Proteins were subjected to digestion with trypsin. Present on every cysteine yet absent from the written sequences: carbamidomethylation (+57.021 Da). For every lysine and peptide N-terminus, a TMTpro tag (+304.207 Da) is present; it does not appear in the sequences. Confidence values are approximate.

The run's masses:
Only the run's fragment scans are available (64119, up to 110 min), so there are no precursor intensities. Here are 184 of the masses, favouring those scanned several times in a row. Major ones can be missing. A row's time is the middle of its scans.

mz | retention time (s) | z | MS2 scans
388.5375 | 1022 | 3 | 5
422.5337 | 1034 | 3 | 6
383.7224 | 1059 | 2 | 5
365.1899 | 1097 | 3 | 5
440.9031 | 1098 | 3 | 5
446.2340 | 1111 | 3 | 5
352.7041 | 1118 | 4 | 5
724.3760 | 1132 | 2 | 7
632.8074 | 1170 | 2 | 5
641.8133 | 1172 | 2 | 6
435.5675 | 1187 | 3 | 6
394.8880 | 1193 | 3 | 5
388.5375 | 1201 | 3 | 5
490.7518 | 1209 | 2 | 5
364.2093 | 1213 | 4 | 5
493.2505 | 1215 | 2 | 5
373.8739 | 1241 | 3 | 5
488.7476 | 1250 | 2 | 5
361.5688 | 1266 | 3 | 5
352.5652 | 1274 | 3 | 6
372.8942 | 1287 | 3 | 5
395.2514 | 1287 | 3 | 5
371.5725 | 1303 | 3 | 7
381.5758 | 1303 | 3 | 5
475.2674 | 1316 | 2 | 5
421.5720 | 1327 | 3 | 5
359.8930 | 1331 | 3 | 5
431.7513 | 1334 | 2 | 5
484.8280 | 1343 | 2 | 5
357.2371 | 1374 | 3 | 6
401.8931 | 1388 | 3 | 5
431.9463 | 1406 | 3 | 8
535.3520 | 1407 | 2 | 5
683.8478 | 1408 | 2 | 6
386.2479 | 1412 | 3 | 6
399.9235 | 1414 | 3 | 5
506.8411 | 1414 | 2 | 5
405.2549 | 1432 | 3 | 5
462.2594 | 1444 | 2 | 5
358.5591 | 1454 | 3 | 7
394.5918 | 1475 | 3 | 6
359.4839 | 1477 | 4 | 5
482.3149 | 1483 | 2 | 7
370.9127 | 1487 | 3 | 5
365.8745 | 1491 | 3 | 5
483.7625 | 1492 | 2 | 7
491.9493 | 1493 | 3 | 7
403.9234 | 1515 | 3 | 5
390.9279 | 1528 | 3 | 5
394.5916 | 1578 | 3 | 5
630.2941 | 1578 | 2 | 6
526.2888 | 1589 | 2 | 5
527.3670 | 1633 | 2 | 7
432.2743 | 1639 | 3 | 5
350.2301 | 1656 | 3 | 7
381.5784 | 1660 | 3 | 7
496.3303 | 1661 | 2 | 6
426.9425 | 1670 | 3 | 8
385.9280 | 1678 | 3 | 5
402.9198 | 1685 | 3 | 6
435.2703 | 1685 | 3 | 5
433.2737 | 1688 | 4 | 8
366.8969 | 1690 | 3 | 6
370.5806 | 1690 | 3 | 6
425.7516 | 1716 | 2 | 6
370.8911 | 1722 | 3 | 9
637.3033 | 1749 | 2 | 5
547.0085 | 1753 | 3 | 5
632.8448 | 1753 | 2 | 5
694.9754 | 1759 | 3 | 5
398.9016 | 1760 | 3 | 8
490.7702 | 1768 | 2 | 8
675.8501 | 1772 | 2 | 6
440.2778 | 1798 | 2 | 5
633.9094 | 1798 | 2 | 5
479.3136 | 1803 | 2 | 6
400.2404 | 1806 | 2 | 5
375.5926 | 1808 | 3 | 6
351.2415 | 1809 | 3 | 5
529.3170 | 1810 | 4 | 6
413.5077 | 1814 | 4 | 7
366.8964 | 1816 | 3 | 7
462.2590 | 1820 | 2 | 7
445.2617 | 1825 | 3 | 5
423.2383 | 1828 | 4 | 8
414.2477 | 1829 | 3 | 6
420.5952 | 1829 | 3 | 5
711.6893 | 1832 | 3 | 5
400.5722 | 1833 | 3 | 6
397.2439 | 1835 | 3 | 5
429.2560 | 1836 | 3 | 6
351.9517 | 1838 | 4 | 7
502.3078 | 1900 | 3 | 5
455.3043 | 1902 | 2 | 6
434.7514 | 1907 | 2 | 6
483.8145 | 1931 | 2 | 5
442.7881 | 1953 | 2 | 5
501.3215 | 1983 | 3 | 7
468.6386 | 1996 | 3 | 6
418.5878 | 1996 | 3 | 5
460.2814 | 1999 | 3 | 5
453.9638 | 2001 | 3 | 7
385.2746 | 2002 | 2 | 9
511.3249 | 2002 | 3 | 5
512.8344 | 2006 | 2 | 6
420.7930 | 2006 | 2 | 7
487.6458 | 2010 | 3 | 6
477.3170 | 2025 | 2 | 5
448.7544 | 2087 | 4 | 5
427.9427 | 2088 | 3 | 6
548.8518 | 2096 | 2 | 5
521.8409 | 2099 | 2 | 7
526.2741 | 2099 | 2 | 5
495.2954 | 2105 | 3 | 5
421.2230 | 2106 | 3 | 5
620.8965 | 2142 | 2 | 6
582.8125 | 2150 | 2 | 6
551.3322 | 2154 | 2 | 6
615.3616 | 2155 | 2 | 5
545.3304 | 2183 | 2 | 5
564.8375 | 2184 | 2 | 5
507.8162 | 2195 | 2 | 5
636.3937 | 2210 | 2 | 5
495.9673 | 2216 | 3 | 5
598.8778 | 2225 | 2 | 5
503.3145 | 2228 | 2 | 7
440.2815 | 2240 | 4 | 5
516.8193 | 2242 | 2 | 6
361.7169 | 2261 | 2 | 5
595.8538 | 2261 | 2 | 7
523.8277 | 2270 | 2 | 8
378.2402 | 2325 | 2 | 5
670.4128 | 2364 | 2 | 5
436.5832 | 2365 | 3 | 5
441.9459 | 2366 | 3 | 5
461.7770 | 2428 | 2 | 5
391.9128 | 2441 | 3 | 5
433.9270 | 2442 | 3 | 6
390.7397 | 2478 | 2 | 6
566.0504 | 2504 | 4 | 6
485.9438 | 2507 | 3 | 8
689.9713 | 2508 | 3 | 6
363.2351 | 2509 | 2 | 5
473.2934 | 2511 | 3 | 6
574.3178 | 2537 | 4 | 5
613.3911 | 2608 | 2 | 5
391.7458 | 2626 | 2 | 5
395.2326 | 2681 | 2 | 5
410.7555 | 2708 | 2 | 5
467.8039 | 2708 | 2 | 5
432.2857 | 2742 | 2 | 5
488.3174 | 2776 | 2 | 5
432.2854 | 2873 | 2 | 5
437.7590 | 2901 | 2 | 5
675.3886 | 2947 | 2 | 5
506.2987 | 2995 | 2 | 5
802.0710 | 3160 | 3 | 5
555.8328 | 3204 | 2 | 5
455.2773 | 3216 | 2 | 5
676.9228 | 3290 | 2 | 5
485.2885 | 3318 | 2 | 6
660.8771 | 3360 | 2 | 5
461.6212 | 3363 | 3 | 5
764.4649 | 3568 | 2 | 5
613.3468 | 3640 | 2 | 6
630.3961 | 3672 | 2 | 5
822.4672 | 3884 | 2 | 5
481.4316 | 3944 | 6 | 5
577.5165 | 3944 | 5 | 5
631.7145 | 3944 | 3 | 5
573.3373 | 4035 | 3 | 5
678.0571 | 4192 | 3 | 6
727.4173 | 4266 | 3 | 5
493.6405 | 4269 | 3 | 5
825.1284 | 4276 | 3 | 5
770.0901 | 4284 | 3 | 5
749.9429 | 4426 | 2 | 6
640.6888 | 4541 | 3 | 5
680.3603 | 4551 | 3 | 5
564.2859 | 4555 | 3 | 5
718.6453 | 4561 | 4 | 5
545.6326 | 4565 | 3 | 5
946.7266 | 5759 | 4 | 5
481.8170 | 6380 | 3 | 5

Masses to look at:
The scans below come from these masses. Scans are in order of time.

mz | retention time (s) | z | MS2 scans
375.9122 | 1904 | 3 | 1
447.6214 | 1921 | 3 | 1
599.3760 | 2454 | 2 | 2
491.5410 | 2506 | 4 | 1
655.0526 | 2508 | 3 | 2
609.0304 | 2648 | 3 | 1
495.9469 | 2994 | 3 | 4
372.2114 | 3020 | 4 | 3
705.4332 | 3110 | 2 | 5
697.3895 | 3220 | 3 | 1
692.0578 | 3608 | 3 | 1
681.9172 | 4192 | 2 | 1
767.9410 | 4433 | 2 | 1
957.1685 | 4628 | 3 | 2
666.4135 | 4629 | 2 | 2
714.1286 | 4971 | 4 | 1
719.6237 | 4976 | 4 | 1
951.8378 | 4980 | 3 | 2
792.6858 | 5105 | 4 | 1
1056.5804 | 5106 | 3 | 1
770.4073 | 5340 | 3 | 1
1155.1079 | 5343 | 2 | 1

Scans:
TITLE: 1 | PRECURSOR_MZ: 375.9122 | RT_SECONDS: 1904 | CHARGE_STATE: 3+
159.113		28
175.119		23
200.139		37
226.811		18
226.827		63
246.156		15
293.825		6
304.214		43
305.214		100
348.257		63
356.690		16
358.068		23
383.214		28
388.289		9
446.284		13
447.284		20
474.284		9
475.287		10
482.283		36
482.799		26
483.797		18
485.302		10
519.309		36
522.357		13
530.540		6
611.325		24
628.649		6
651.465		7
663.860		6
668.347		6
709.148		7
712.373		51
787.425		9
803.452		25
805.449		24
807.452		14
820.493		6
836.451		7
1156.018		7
Call: none found

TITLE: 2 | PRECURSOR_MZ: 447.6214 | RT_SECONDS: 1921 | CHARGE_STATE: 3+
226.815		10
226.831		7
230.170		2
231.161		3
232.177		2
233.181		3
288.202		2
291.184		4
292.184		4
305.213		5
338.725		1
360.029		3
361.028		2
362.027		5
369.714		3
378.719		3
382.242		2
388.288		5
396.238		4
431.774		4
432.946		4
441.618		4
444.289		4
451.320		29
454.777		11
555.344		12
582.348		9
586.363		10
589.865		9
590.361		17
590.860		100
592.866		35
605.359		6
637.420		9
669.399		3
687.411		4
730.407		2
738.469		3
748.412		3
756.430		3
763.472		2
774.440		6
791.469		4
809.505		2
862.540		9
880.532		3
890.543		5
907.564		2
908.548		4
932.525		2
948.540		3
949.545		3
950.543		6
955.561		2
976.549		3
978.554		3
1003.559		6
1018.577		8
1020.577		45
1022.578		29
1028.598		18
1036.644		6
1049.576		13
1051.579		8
Call: RAATSVK (prob. 0.99)
Explained peaks: y1 451.320, y3 637.420, y4 738.469, y5 809.505, b1++ 231.161, b5 791.469, b5++ 396.238, b6 890.543, y6-H2O++ 431.774, b3-NH3 586.363, b4-NH3 687.411, b5-NH3 774.440, a5 763.472, a6 862.540, p-H2O+++ 441.618, intact tag 305.213

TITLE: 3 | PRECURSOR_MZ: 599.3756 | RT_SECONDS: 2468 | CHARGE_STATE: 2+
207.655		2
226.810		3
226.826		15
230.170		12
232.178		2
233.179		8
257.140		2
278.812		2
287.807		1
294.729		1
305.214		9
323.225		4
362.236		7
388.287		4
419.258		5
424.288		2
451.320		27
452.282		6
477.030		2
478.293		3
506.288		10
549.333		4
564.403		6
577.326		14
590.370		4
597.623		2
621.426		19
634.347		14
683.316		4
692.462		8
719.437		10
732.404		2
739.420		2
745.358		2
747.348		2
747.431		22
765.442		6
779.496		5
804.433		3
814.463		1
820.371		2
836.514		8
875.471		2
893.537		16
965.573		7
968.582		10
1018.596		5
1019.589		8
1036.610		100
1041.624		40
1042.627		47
Call: GGSAGLK (prob. 0.99)
Explained peaks: y1 451.320, y2 564.403, y3 621.426, y4 692.462, y5 779.496, y6 836.514, b1 362.236, b2 419.258, b3 506.288, b4 577.326, b5 634.347, b6 747.431, a3 478.293, a4 549.333, a6 719.437, p-H2O++ 590.370, intact tag 305.214

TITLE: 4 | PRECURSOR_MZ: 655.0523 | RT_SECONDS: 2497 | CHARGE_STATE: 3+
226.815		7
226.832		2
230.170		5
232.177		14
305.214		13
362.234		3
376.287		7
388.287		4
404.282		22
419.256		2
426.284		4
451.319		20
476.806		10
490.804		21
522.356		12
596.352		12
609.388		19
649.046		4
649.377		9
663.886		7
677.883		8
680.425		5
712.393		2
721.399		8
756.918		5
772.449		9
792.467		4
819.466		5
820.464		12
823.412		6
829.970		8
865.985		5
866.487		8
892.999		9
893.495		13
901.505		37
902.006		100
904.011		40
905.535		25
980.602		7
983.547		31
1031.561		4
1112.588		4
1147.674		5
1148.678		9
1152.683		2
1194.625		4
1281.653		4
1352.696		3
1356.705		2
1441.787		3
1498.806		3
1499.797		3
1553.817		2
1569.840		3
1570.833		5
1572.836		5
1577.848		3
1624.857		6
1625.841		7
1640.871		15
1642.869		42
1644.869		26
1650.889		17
Call: GGKEPNYSAK (prob. 0.99)
Explained peaks: y1 451.319, y2 522.356, y3 609.388, y4 772.449, y6 983.547, y7 1112.588, b1 362.234, b2 419.256, b3++ 426.284, b4 980.602, b4++ 490.804, b6++ 596.352, b7++ 677.883, b8 1441.787, b8++ 721.399, b9++ 756.918, b8-H2O++ 712.393, p-H2O+++ 649.046, p-NH3+++ 649.377, intact tag 305.214

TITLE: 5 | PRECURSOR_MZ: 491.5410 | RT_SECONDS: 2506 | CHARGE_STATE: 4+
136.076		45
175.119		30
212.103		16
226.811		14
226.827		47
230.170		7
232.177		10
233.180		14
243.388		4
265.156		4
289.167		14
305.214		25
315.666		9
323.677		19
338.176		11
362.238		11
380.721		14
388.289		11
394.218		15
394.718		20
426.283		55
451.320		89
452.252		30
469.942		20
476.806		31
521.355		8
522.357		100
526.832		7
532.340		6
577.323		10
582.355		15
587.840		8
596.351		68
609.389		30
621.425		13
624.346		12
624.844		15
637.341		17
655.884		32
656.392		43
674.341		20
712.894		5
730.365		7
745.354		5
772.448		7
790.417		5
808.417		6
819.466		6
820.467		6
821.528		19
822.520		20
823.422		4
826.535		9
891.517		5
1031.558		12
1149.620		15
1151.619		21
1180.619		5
Same neutral mass as scan 4, at another charge and at about the same time. Recurring here: scan 4's b1, b3++, b6++, y1, y2, y3 and y4.
Call: GGKEPNYSAK (prob. 0.99)
Explained peaks: y1 451.320, y2 522.357, y3 609.389, y4 772.448, b1 362.238, b3++ 426.283, b6++ 596.351, b6-NH3++ 587.840, imm(Y) 136.076, intact tag 305.214

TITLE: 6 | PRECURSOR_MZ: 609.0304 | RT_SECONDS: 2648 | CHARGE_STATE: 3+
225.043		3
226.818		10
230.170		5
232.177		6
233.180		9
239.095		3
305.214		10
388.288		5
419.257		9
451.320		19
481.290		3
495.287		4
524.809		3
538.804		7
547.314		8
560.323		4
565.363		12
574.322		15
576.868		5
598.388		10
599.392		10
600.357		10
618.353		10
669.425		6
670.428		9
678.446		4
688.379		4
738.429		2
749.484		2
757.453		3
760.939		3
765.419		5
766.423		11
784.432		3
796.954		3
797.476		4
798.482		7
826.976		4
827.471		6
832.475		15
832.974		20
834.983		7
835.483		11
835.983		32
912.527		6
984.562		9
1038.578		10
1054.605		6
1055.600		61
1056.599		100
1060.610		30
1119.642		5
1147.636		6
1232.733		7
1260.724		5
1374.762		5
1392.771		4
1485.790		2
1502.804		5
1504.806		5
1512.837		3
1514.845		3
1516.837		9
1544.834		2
Call: IRAESQSAINK (prob. 0.90)
Explained peaks: y1 451.320, y2 565.363, y3 678.446, y4 749.484, b6++ 495.287, b7++ 538.804, b8 1147.636, b8++ 574.322, b9 1260.724, b10 1374.762, b4-NH3 757.453, a8 1119.642, a9 1232.733, intact tag 305.214

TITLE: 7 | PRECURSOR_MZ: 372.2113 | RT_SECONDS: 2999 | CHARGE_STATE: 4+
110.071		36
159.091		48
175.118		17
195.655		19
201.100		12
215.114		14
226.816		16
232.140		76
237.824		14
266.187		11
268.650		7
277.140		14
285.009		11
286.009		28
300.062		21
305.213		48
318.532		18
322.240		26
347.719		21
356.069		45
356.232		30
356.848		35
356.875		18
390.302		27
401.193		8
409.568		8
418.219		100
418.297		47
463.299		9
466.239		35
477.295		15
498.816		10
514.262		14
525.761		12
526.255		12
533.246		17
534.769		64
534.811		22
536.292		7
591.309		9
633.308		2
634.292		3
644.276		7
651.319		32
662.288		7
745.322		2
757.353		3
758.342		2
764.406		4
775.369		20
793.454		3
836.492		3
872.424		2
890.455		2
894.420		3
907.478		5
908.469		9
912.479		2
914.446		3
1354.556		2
Call: IHRLEDWGR (prob. 0.99)
Explained peaks: y1 175.118, y2 232.140, y3 418.219, y4 533.246, y5 662.288, y6 775.369, y7++ 466.239, y8++ 534.769, y8+++ 356.848, b1 418.297, b3++ 356.232, b3+++ 237.824, b5++ 477.295, b5+++ 318.532, b6++ 534.811, b6+++ 356.875, y2-NH3 215.114, y3-NH3 401.193, y3-NH3++ 201.100, y5-H2O 644.276, y6-H2O 757.353, y6-NH3 758.342, y7-NH3 914.446, y8-H2O++ 525.761, y8-NH3++ 526.255, b3-NH3++ 347.719, a1 390.302, internal RLED 514.262, internal HRLE 536.292, imm(H) 110.071, imm(W) 159.091, intact tag 305.213

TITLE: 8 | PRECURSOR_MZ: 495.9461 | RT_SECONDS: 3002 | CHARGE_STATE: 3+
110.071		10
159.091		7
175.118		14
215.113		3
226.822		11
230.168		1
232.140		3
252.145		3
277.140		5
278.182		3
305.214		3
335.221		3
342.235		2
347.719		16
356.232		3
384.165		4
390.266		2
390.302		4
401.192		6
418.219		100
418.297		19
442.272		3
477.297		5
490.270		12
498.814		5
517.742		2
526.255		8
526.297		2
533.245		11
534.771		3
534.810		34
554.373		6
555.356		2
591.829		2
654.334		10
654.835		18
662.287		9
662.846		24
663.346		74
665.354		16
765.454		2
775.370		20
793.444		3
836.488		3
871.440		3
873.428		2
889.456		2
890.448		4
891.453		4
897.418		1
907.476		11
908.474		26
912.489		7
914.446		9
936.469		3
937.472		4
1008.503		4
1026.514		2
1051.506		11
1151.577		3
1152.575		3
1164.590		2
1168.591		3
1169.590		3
Same neutral mass as scan 7, in a different charge state and at about the same time. Shared peaks include that scan's b6++, y1, y2, y3, y4, y5, y6 and y8++.
Call: IHRLEDWGR (prob. 0.99)
Explained peaks: y1 175.118, y2 232.140, y3 418.219, y4 533.245, y5 662.287, y6 775.370, y8++ 534.771, b1 418.297, b2 555.356, b2++ 278.182, b3++ 356.232, b5++ 477.297, b6++ 534.810, y2-NH3 215.113, y3-NH3 401.192, y7-NH3 914.446, y8-NH3 1051.506, y8-NH3++ 526.255, b3-NH3++ 347.719, b6-NH3++ 526.297, a1 390.302, p-NH3+++ 490.270, imm(H) 110.071, imm(W) 159.091, intact tag 305.214

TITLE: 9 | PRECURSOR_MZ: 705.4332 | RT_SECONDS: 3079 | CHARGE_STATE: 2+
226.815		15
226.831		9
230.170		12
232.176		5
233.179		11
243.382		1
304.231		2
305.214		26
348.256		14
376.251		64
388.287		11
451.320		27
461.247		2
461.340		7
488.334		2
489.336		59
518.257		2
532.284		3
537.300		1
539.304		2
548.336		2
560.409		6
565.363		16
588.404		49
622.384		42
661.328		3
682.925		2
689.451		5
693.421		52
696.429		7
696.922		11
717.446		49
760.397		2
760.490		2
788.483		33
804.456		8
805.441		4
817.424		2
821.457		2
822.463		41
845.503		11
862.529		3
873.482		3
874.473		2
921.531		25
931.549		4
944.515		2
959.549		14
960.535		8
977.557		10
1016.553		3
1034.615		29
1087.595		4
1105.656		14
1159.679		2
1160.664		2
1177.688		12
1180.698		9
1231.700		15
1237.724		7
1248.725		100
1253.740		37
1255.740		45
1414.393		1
Call: ALVEAGNK (prob. 0.99)
Explained peaks: y1 451.320, y2 565.363, y3 622.384, y4 693.421, y5 822.463, y6 921.531, y7 1034.615, b1 376.251, b2 489.336, b3 588.404, b4 717.446, b5 788.483, b6 845.503, b7 959.549, y2-NH3 548.336, y5-H2O 804.456, y5-NH3 805.441, a1 348.256, a2 461.340, a3 560.409, a4 689.451, a5 760.490, a7 931.549, p-H2O++ 696.429, p-NH3++ 696.922, intact tag 305.214

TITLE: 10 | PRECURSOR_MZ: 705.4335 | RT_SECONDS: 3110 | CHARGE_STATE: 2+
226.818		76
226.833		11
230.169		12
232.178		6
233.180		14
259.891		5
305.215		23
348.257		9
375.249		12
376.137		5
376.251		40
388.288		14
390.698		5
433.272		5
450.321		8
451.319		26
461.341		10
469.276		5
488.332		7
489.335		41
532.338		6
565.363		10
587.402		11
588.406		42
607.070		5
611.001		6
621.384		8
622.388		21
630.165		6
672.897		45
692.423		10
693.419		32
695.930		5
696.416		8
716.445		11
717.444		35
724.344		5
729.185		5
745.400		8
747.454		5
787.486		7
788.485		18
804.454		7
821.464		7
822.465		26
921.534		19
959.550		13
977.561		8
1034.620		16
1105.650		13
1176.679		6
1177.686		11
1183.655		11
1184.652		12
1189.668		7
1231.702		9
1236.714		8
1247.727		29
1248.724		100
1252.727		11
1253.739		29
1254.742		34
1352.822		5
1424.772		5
Same precursor as scan 9. The peaks in common include scan 9's b7, y1, y2, y3, y4, y5, y6 and y7.
Call: ALVEAGNK (prob. 0.99)
Explained peaks: y1 451.319, y2 565.363, y3 622.388, y4 693.419, y5 822.465, y6 921.534, y7 1034.620, b1 376.251, b2 489.335, b3 588.406, b4 717.444, b5 788.485, b7 959.550, y5-H2O 804.454, a1 348.257, a2 461.341, intact tag 305.215

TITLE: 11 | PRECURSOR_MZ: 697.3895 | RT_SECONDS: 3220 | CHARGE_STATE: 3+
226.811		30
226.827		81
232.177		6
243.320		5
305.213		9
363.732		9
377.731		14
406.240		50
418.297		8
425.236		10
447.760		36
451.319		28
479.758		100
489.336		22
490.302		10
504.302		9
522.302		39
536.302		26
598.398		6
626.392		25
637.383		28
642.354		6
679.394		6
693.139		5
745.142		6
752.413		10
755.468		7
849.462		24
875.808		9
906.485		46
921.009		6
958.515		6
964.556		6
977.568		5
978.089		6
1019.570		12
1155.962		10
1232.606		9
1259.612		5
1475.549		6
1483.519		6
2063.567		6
Call: LAHQGM[Oxidation]ILGPDGEK (prob. 0.99)
Explained peaks: y1 451.319, y3 637.383, y4 752.413, y5 849.462, y5++ 425.236, y6 906.485, y7 1019.570, b1 418.297, b2 489.336, b3 626.392, b4++ 377.731, b5++ 406.240, b6 958.515, b6++ 479.758, b7++ 536.302, a3 598.398, intact tag 305.213

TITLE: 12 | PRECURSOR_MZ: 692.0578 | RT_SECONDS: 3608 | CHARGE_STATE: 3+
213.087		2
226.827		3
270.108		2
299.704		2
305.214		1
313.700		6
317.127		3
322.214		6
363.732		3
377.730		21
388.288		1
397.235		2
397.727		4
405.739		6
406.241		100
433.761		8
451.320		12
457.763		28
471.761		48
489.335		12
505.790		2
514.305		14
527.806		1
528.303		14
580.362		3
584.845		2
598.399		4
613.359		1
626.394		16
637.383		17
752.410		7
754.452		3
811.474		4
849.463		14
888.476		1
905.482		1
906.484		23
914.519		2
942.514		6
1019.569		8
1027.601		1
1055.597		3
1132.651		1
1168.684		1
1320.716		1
Compared with scan 11, the neutral mass is about 16.00 Da lighter. The peaks in common include that scan's b4++, b5++, y1, y3, y4, y5, y6 and y7. Shifted by that mass, divided by the ion's charge: scan 11's b6 to 942.514, b6++ to 471.761, b7++ to 528.303.
Call: LAHQGMILGPDGEK (prob. 0.99)
Explained peaks: y1 451.320, y2 580.362, y3 637.383, y4 752.410, y5 849.463, y6 906.484, y7 1019.569, y8 1132.651, y10 1320.716, b2 489.335, b3 626.394, b3++ 313.700, b4 754.452, b4++ 377.730, b5 811.474, b5++ 406.241, b6 942.514, b6++ 471.761, b7 1055.597, b7++ 528.303, b8 1168.684, b8++ 584.845, b9++ 613.359, y6-H2O 888.476, b5-H2O++ 397.235, b5-NH3++ 397.727, a3 598.399, a6 914.519, a7 1027.601, internal PD 213.087, internal GPD 270.108, internal QGM 317.127, intact tag 305.214

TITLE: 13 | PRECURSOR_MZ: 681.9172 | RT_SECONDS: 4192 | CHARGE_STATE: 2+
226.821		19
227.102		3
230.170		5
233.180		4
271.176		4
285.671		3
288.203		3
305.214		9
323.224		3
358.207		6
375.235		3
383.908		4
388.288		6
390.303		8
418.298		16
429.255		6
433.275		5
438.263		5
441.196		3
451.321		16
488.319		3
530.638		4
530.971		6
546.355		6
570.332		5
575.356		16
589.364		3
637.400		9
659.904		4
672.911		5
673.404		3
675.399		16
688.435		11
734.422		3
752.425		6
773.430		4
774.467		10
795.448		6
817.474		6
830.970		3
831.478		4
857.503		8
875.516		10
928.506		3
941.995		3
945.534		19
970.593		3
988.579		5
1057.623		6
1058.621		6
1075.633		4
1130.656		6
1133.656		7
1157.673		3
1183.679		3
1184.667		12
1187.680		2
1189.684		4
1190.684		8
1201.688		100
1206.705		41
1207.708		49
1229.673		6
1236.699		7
Call: IQEVTISLR (prob. 0.99)
Explained peaks: y2 288.203, y3 375.235, y4 488.319, y5 589.364, y6 688.435, y7 817.474, y8 945.534, b1 418.298, b2 546.355, b3 675.399, b4 774.467, b5 875.516, b7 1075.633, y2-NH3 271.176, y3-NH3 358.207, y8-NH3 928.506, b5-H2O 857.503, b6-H2O 970.593, b7-H2O 1057.623, a1 390.303, p-H2O++ 672.911, p-NH3++ 673.404, intact tag 305.214, b7-H2O M+1 1058.621

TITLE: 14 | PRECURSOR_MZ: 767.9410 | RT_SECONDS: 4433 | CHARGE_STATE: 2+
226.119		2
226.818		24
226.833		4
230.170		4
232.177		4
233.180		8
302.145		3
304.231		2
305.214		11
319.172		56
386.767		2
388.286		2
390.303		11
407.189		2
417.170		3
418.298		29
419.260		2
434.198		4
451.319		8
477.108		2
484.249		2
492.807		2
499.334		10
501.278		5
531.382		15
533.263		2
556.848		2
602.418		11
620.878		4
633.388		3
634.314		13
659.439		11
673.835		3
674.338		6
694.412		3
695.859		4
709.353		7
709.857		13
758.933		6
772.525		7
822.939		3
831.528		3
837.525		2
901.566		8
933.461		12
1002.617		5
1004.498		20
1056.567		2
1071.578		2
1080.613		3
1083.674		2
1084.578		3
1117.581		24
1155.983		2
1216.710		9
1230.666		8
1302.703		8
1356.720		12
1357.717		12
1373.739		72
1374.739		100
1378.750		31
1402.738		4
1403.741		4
Call: LIAGLETVDSGR (prob. 0.99)
Explained peaks: y3 319.172, y4 434.198, y5 533.263, y6 634.314, y9 933.461, y10 1004.498, y11 1117.581, b1 418.298, b2 531.382, b3 602.418, b4 659.439, b5 772.525, b6 901.566, b7 1002.617, b9 1216.710, y3-NH3 302.145, y4-NH3 417.170, b8-H2O 1083.674, a1 390.303, p-H2O++ 758.933, intact tag 305.214

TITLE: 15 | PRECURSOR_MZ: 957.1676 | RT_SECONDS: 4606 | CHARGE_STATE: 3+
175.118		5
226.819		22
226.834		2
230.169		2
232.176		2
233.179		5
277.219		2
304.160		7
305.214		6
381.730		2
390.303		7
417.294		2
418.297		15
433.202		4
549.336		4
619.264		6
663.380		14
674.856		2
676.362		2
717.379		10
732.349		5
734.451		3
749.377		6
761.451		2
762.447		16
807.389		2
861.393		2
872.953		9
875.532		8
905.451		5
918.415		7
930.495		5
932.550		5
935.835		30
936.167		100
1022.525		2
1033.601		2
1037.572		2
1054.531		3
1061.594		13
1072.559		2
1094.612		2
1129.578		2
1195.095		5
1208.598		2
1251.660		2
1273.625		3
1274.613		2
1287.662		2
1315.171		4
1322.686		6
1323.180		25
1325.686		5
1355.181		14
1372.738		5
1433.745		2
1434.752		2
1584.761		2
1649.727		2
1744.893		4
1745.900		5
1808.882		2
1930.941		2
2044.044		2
Call: IMNVLGEPVDM[Oxidation]KGEIGEEER (prob. 0.99)
Explained peaks: y1 175.118, y2 304.160, y3 433.202, y5 619.264, y6 732.349, y7 861.393, y8 918.415, y10++ 749.377, y13 1808.882, y16++ 1054.531, b1 418.297, b2 549.336, b3 663.380, b4 762.447, b5 875.532, b6 932.550, b7 1061.594, b10 1372.738, y10-CH4SO 1433.745, y10-CH4SO++ 717.379, y13-CH4SO 1744.893, y16-CH4SO 2044.044, y16-CH4SO++ 1022.525, a1 390.303, a4 734.451, a7 1033.601, p-CH4SO+++ 935.835, intact tag 305.214, y10-CH4SO M+1 1434.752, y13-CH4SO M+1 1745.900

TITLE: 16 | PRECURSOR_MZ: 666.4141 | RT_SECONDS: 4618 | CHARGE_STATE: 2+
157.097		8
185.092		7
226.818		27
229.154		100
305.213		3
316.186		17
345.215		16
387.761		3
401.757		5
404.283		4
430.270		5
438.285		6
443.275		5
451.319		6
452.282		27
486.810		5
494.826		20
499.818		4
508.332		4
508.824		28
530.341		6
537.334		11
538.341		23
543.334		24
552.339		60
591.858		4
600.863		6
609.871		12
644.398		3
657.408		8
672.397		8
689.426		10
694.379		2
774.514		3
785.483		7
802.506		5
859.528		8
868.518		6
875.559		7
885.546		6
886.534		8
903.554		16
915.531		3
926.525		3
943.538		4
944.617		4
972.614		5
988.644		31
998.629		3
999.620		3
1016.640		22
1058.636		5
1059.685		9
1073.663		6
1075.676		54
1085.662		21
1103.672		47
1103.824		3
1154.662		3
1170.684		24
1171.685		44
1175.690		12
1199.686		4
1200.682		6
Call: RVEITLSPL (prob. 0.98)
Explained peaks: y2 229.154, y3 316.186, b3 689.426, b4 802.506, b4++ 401.757, b5 903.554, b5++ 452.282, b6 1016.640, b6++ 508.824, b7 1103.672, b7++ 552.339, b8++ 600.863, b3-NH3 672.397, b4-NH3 785.483, b5-H2O 885.546, b5-NH3 886.534, b5-H2O++ 443.275, b6-H2O 998.629, b6-NH3 999.620, b6-H2O++ 499.818, b7-H2O 1085.662, b7-H2O++ 543.334, b8-H2O++ 591.858, a4 774.514, a5 875.559, a6 988.644, a7 1075.676, p-H2O++ 657.408, internal SP-CO 157.097, internal SP 185.092, intact tag 305.213

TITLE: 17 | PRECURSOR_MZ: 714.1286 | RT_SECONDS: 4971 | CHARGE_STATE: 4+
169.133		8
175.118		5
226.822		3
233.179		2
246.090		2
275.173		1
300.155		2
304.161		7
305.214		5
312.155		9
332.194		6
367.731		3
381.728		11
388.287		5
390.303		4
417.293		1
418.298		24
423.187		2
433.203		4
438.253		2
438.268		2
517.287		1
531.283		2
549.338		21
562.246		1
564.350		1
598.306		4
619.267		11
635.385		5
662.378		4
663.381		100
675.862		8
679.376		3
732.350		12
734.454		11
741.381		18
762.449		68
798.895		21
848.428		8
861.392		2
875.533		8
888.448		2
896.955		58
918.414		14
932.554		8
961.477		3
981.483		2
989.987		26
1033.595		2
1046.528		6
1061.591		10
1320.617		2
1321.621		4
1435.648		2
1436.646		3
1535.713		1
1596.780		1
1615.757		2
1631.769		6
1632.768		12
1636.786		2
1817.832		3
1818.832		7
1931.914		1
Against scan 15, the neutral mass is about 16.00 Da lighter. The peaks in common include scan 15's b7, y1, y2, y3, y5, y6, y7 and y8. Moved by the same mass, divided by the ion's charge: scan 15's y10++ to 741.381, y16++ to 1046.528.
Call: IMNVLGEPVDMKGEIGEEER (prob. 0.99)
Explained peaks: y1 175.118, y2 304.161, y3 433.203, y4 562.246, y5 619.267, y6 732.350, y7 861.392, y8 918.414, y9++ 675.862, y10++ 741.381, y11 1596.780, y11++ 798.895, y12++ 848.428, y13++ 896.955, y13+++ 598.306, y14++ 961.477, y15++ 989.987, y16++ 1046.528, b1 418.298, b2 549.338, b3 663.381, b4 762.449, b5 875.533, b6 932.554, b7 1061.591, y13-NH3++ 888.448, y15-NH3++ 981.483, a1 390.303, a3 635.385, a4 734.454, a7 1033.595, internal MN 246.090, internal LGE 300.155, internal PVD 312.155, internal MK 564.350, internal DMK 679.376, intact tag 305.214

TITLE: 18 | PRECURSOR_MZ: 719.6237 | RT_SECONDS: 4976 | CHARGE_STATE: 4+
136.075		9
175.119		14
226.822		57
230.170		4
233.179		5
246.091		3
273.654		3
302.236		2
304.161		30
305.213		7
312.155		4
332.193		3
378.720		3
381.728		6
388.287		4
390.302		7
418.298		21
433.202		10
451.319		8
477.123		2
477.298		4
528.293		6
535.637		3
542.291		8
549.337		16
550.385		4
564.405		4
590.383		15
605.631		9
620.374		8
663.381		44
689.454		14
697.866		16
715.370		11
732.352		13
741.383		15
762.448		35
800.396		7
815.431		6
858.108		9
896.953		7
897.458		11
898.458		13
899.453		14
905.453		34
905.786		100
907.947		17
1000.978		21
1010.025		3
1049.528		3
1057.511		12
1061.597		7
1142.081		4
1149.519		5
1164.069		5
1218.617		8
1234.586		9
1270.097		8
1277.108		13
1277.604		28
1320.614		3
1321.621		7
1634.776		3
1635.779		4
Compared with scan 17, the neutral mass is about 21.98 Da heavier. Recurring here: scan 17's b3, b4, b7, y1, y2, y3, y6 and y10++. Shifted by that mass, divided by the ion's charge: that scan's y13++ to 907.947, y13+++ to 605.631, y15++ to 1000.978, y16++ to 1057.511.
Call: IMNVLGEPVDMKGEIGEEER plus a sodium ion in place of a proton (+21.982 Da), site not determined (prob. 0.90)
Explained peaks: y1 175.119, y2 304.161, y3 433.202, y6 732.352, y10++ 741.383, y13++ 907.947, y13+++ 605.631, y15++ 1000.978, y16++ 1057.511, y18++ 1164.069, b1 418.298, b2 549.337, b3 663.381, b4 762.448, b7 1061.597, a1 390.302, p-NH3++++ 715.370, intact tag 305.213

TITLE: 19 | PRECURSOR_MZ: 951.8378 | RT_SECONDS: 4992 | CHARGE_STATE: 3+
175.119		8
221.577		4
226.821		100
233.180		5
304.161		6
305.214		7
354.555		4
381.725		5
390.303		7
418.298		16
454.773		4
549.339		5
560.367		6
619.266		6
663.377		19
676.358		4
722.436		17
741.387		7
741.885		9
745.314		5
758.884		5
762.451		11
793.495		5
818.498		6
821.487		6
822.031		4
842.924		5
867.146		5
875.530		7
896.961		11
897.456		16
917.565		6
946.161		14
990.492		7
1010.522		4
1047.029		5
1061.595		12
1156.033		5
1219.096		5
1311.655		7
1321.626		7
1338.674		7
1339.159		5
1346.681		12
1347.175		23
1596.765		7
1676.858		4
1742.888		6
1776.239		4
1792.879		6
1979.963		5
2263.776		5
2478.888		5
The same neutral mass as scan 17, at another charge and at about the same time. Recurring here: that scan's b5, b7, y1, y2, y5, y10++, y11 and y13++.
Call: IMNVLGEPVDMKGEIGEEER (prob. 0.99)
Explained peaks: y1 175.119, y2 304.161, y5 619.266, y10++ 741.387, y11 1596.765, y13 1792.879, y13++ 896.961, b1 418.298, b2 549.339, b3 663.377, b4 762.451, b5 875.530, b7 1061.595, a1 390.303, p-NH3+++ 946.161, intact tag 305.214, y10++ M+1 741.885, y13++ M+1 897.456

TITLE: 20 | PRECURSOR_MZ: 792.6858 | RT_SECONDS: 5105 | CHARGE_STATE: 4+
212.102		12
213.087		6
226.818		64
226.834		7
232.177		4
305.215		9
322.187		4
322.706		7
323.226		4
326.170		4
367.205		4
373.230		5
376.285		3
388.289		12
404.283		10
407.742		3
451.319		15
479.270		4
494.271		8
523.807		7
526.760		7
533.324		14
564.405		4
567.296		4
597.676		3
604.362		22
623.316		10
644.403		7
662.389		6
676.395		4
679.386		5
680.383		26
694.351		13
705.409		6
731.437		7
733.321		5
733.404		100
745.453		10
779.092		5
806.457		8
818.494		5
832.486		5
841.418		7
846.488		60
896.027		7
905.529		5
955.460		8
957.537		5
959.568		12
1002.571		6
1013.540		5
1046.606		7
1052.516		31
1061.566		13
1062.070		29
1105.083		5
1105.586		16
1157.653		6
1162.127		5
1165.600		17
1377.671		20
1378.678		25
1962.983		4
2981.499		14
Call: VEAEIISPNKTPDLPNFAETFAR (prob. 0.99)
Explained peaks: y4 494.271, y5 623.316, y6 694.351, y7 841.418, y8 955.460, y9 1052.516, y9++ 526.760, y10 1165.600, y12 1377.671, y16++ 1061.566, y17++ 1105.083, b1 404.283, b2 533.324, b3 604.362, b4 733.404, b5 846.488, b6 959.568, b7 1046.606, b11++ 896.027, a1 376.285, a4 705.409, a5 818.494, internal PN 212.102, internal PD 213.087, internal PDL 326.170, internal PNK 644.403, internal SPNK 731.437, internal PNKT 745.453, internal PNKTPD 957.537, intact tag 305.215, y16++ M+1 1062.070, y12 M+1 1378.678

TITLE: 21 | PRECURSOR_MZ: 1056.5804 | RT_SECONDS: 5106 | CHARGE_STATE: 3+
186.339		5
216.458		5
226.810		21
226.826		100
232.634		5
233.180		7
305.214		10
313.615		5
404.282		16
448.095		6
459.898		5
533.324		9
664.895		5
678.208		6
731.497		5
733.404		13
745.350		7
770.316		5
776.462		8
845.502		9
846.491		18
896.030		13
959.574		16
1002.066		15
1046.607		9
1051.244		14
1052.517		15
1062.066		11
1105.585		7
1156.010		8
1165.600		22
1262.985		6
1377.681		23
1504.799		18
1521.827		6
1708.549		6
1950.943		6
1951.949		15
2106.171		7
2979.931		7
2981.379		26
Same neutral mass as scan 20, in a different charge state and at about the same time. Shared peaks include scan 20's b4, b5, b6, b7, b11++, y9, y10 and y12.
Call: VEAEIISPNKTPDLPNFAETFAR (prob. 0.90)
Explained peaks: y9 1052.517, y10 1165.600, y12 1377.681, b1 404.282, b2 533.324, b4 733.404, b5 846.491, b6 959.574, b7 1046.607, b10++ 845.502, b11++ 896.030, b13++ 1002.066, intact tag 305.214

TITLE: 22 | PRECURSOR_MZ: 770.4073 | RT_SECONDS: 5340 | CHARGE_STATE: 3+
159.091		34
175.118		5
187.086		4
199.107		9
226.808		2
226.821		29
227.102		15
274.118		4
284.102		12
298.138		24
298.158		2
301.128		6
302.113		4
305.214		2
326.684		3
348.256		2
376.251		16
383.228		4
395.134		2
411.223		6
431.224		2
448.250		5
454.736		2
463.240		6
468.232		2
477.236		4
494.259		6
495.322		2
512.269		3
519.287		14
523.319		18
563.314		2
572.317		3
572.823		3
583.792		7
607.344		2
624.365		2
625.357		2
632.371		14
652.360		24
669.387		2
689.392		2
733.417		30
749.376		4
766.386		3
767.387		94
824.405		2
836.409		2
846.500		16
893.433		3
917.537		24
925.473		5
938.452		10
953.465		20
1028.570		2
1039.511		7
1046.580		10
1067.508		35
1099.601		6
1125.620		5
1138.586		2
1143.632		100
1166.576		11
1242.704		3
Call: AFEDWNVPEALTIATTAR (prob. 0.99)
Explained peaks: y1 175.118, y4 448.250, y5 519.287, y6 632.371, y7 733.417, y8 846.500, y9 917.537, y10 1046.580, y11 1143.632, y11++ 572.317, y12 1242.704, b1 376.251, b2 523.319, b3 652.360, b4 767.387, b5 953.465, b6 1067.508, b7 1166.576, y4-NH3 431.224, y10-H2O 1028.570, y11-H2O 1125.620, y11-H2O++ 563.314, b4-H2O 749.376, a1 348.256, a2 495.322, a3 624.365, a5 925.473, a6 1039.511, a7 1138.586, internal PE-CO 199.107, internal PE 227.102, internal DW-CO 274.118, internal PEA 298.138, internal WN 301.128, internal DW 302.113, internal PEAL 411.223, internal PEALT 512.269, internal PEALTI 625.357, imm(W) 159.091, intact tag 305.214, y11++ M+1 572.823

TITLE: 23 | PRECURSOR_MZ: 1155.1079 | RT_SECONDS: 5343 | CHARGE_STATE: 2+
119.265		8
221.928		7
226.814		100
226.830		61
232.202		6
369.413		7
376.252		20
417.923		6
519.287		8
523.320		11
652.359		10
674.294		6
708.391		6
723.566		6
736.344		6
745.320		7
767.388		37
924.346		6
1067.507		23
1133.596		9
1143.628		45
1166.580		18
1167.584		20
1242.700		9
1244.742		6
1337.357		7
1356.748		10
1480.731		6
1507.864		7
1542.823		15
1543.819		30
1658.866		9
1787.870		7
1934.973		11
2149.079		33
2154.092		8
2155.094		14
The same neutral mass as scan 22, at another charge and at about the same time. Recurring here: that scan's b2, b3, b4, b6, b7, y5, y11 and y12.
Call: AFEDWNVPEALTIATTAR (prob. 0.90)
Explained peaks: y5 519.287, y11 1143.628, y12 1242.700, y13 1356.748, y14 1542.823, b1 376.252, b2 523.320, b3 652.359, b4 767.388, b6 1067.507, b7 1166.580, b7 M+1 1167.584

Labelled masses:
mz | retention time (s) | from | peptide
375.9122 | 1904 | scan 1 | not assigned
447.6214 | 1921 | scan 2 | RAATSVK
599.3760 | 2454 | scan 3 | GGSAGLK
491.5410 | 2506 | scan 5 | GGKEPNYSAK
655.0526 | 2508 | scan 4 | GGKEPNYSAK
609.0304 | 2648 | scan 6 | IRAESQSAINK
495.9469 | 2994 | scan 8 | IHRLEDWGR
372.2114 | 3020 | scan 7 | IHRLEDWGR
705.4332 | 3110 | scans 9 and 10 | ALVEAGNK
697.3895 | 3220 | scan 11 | LAHQGM[Oxidation]ILGPDGEK
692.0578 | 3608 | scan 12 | LAHQGMILGPDGEK
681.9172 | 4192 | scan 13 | IQEVTISLR
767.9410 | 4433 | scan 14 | LIAGLETVDSGR
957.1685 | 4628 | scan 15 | IMNVLGEPVDM[Oxidation]KGEIGEEER
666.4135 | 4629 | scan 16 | RVEITLSPL
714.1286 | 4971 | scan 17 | IMNVLGEPVDMKGEIGEEER
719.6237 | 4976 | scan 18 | IMNVLGEPVDMKGEIGEEER + a sodium ion in place of a proton (+21.982 Da) (site open)
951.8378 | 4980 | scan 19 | IMNVLGEPVDMKGEIGEEER
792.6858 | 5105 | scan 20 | VEAEIISPNKTPDLPNFAETFAR
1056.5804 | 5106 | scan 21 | VEAEIISPNKTPDLPNFAETFAR
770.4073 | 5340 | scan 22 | AFEDWNVPEALTIATTAR
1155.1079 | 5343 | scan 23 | AFEDWNVPEALTIATTAR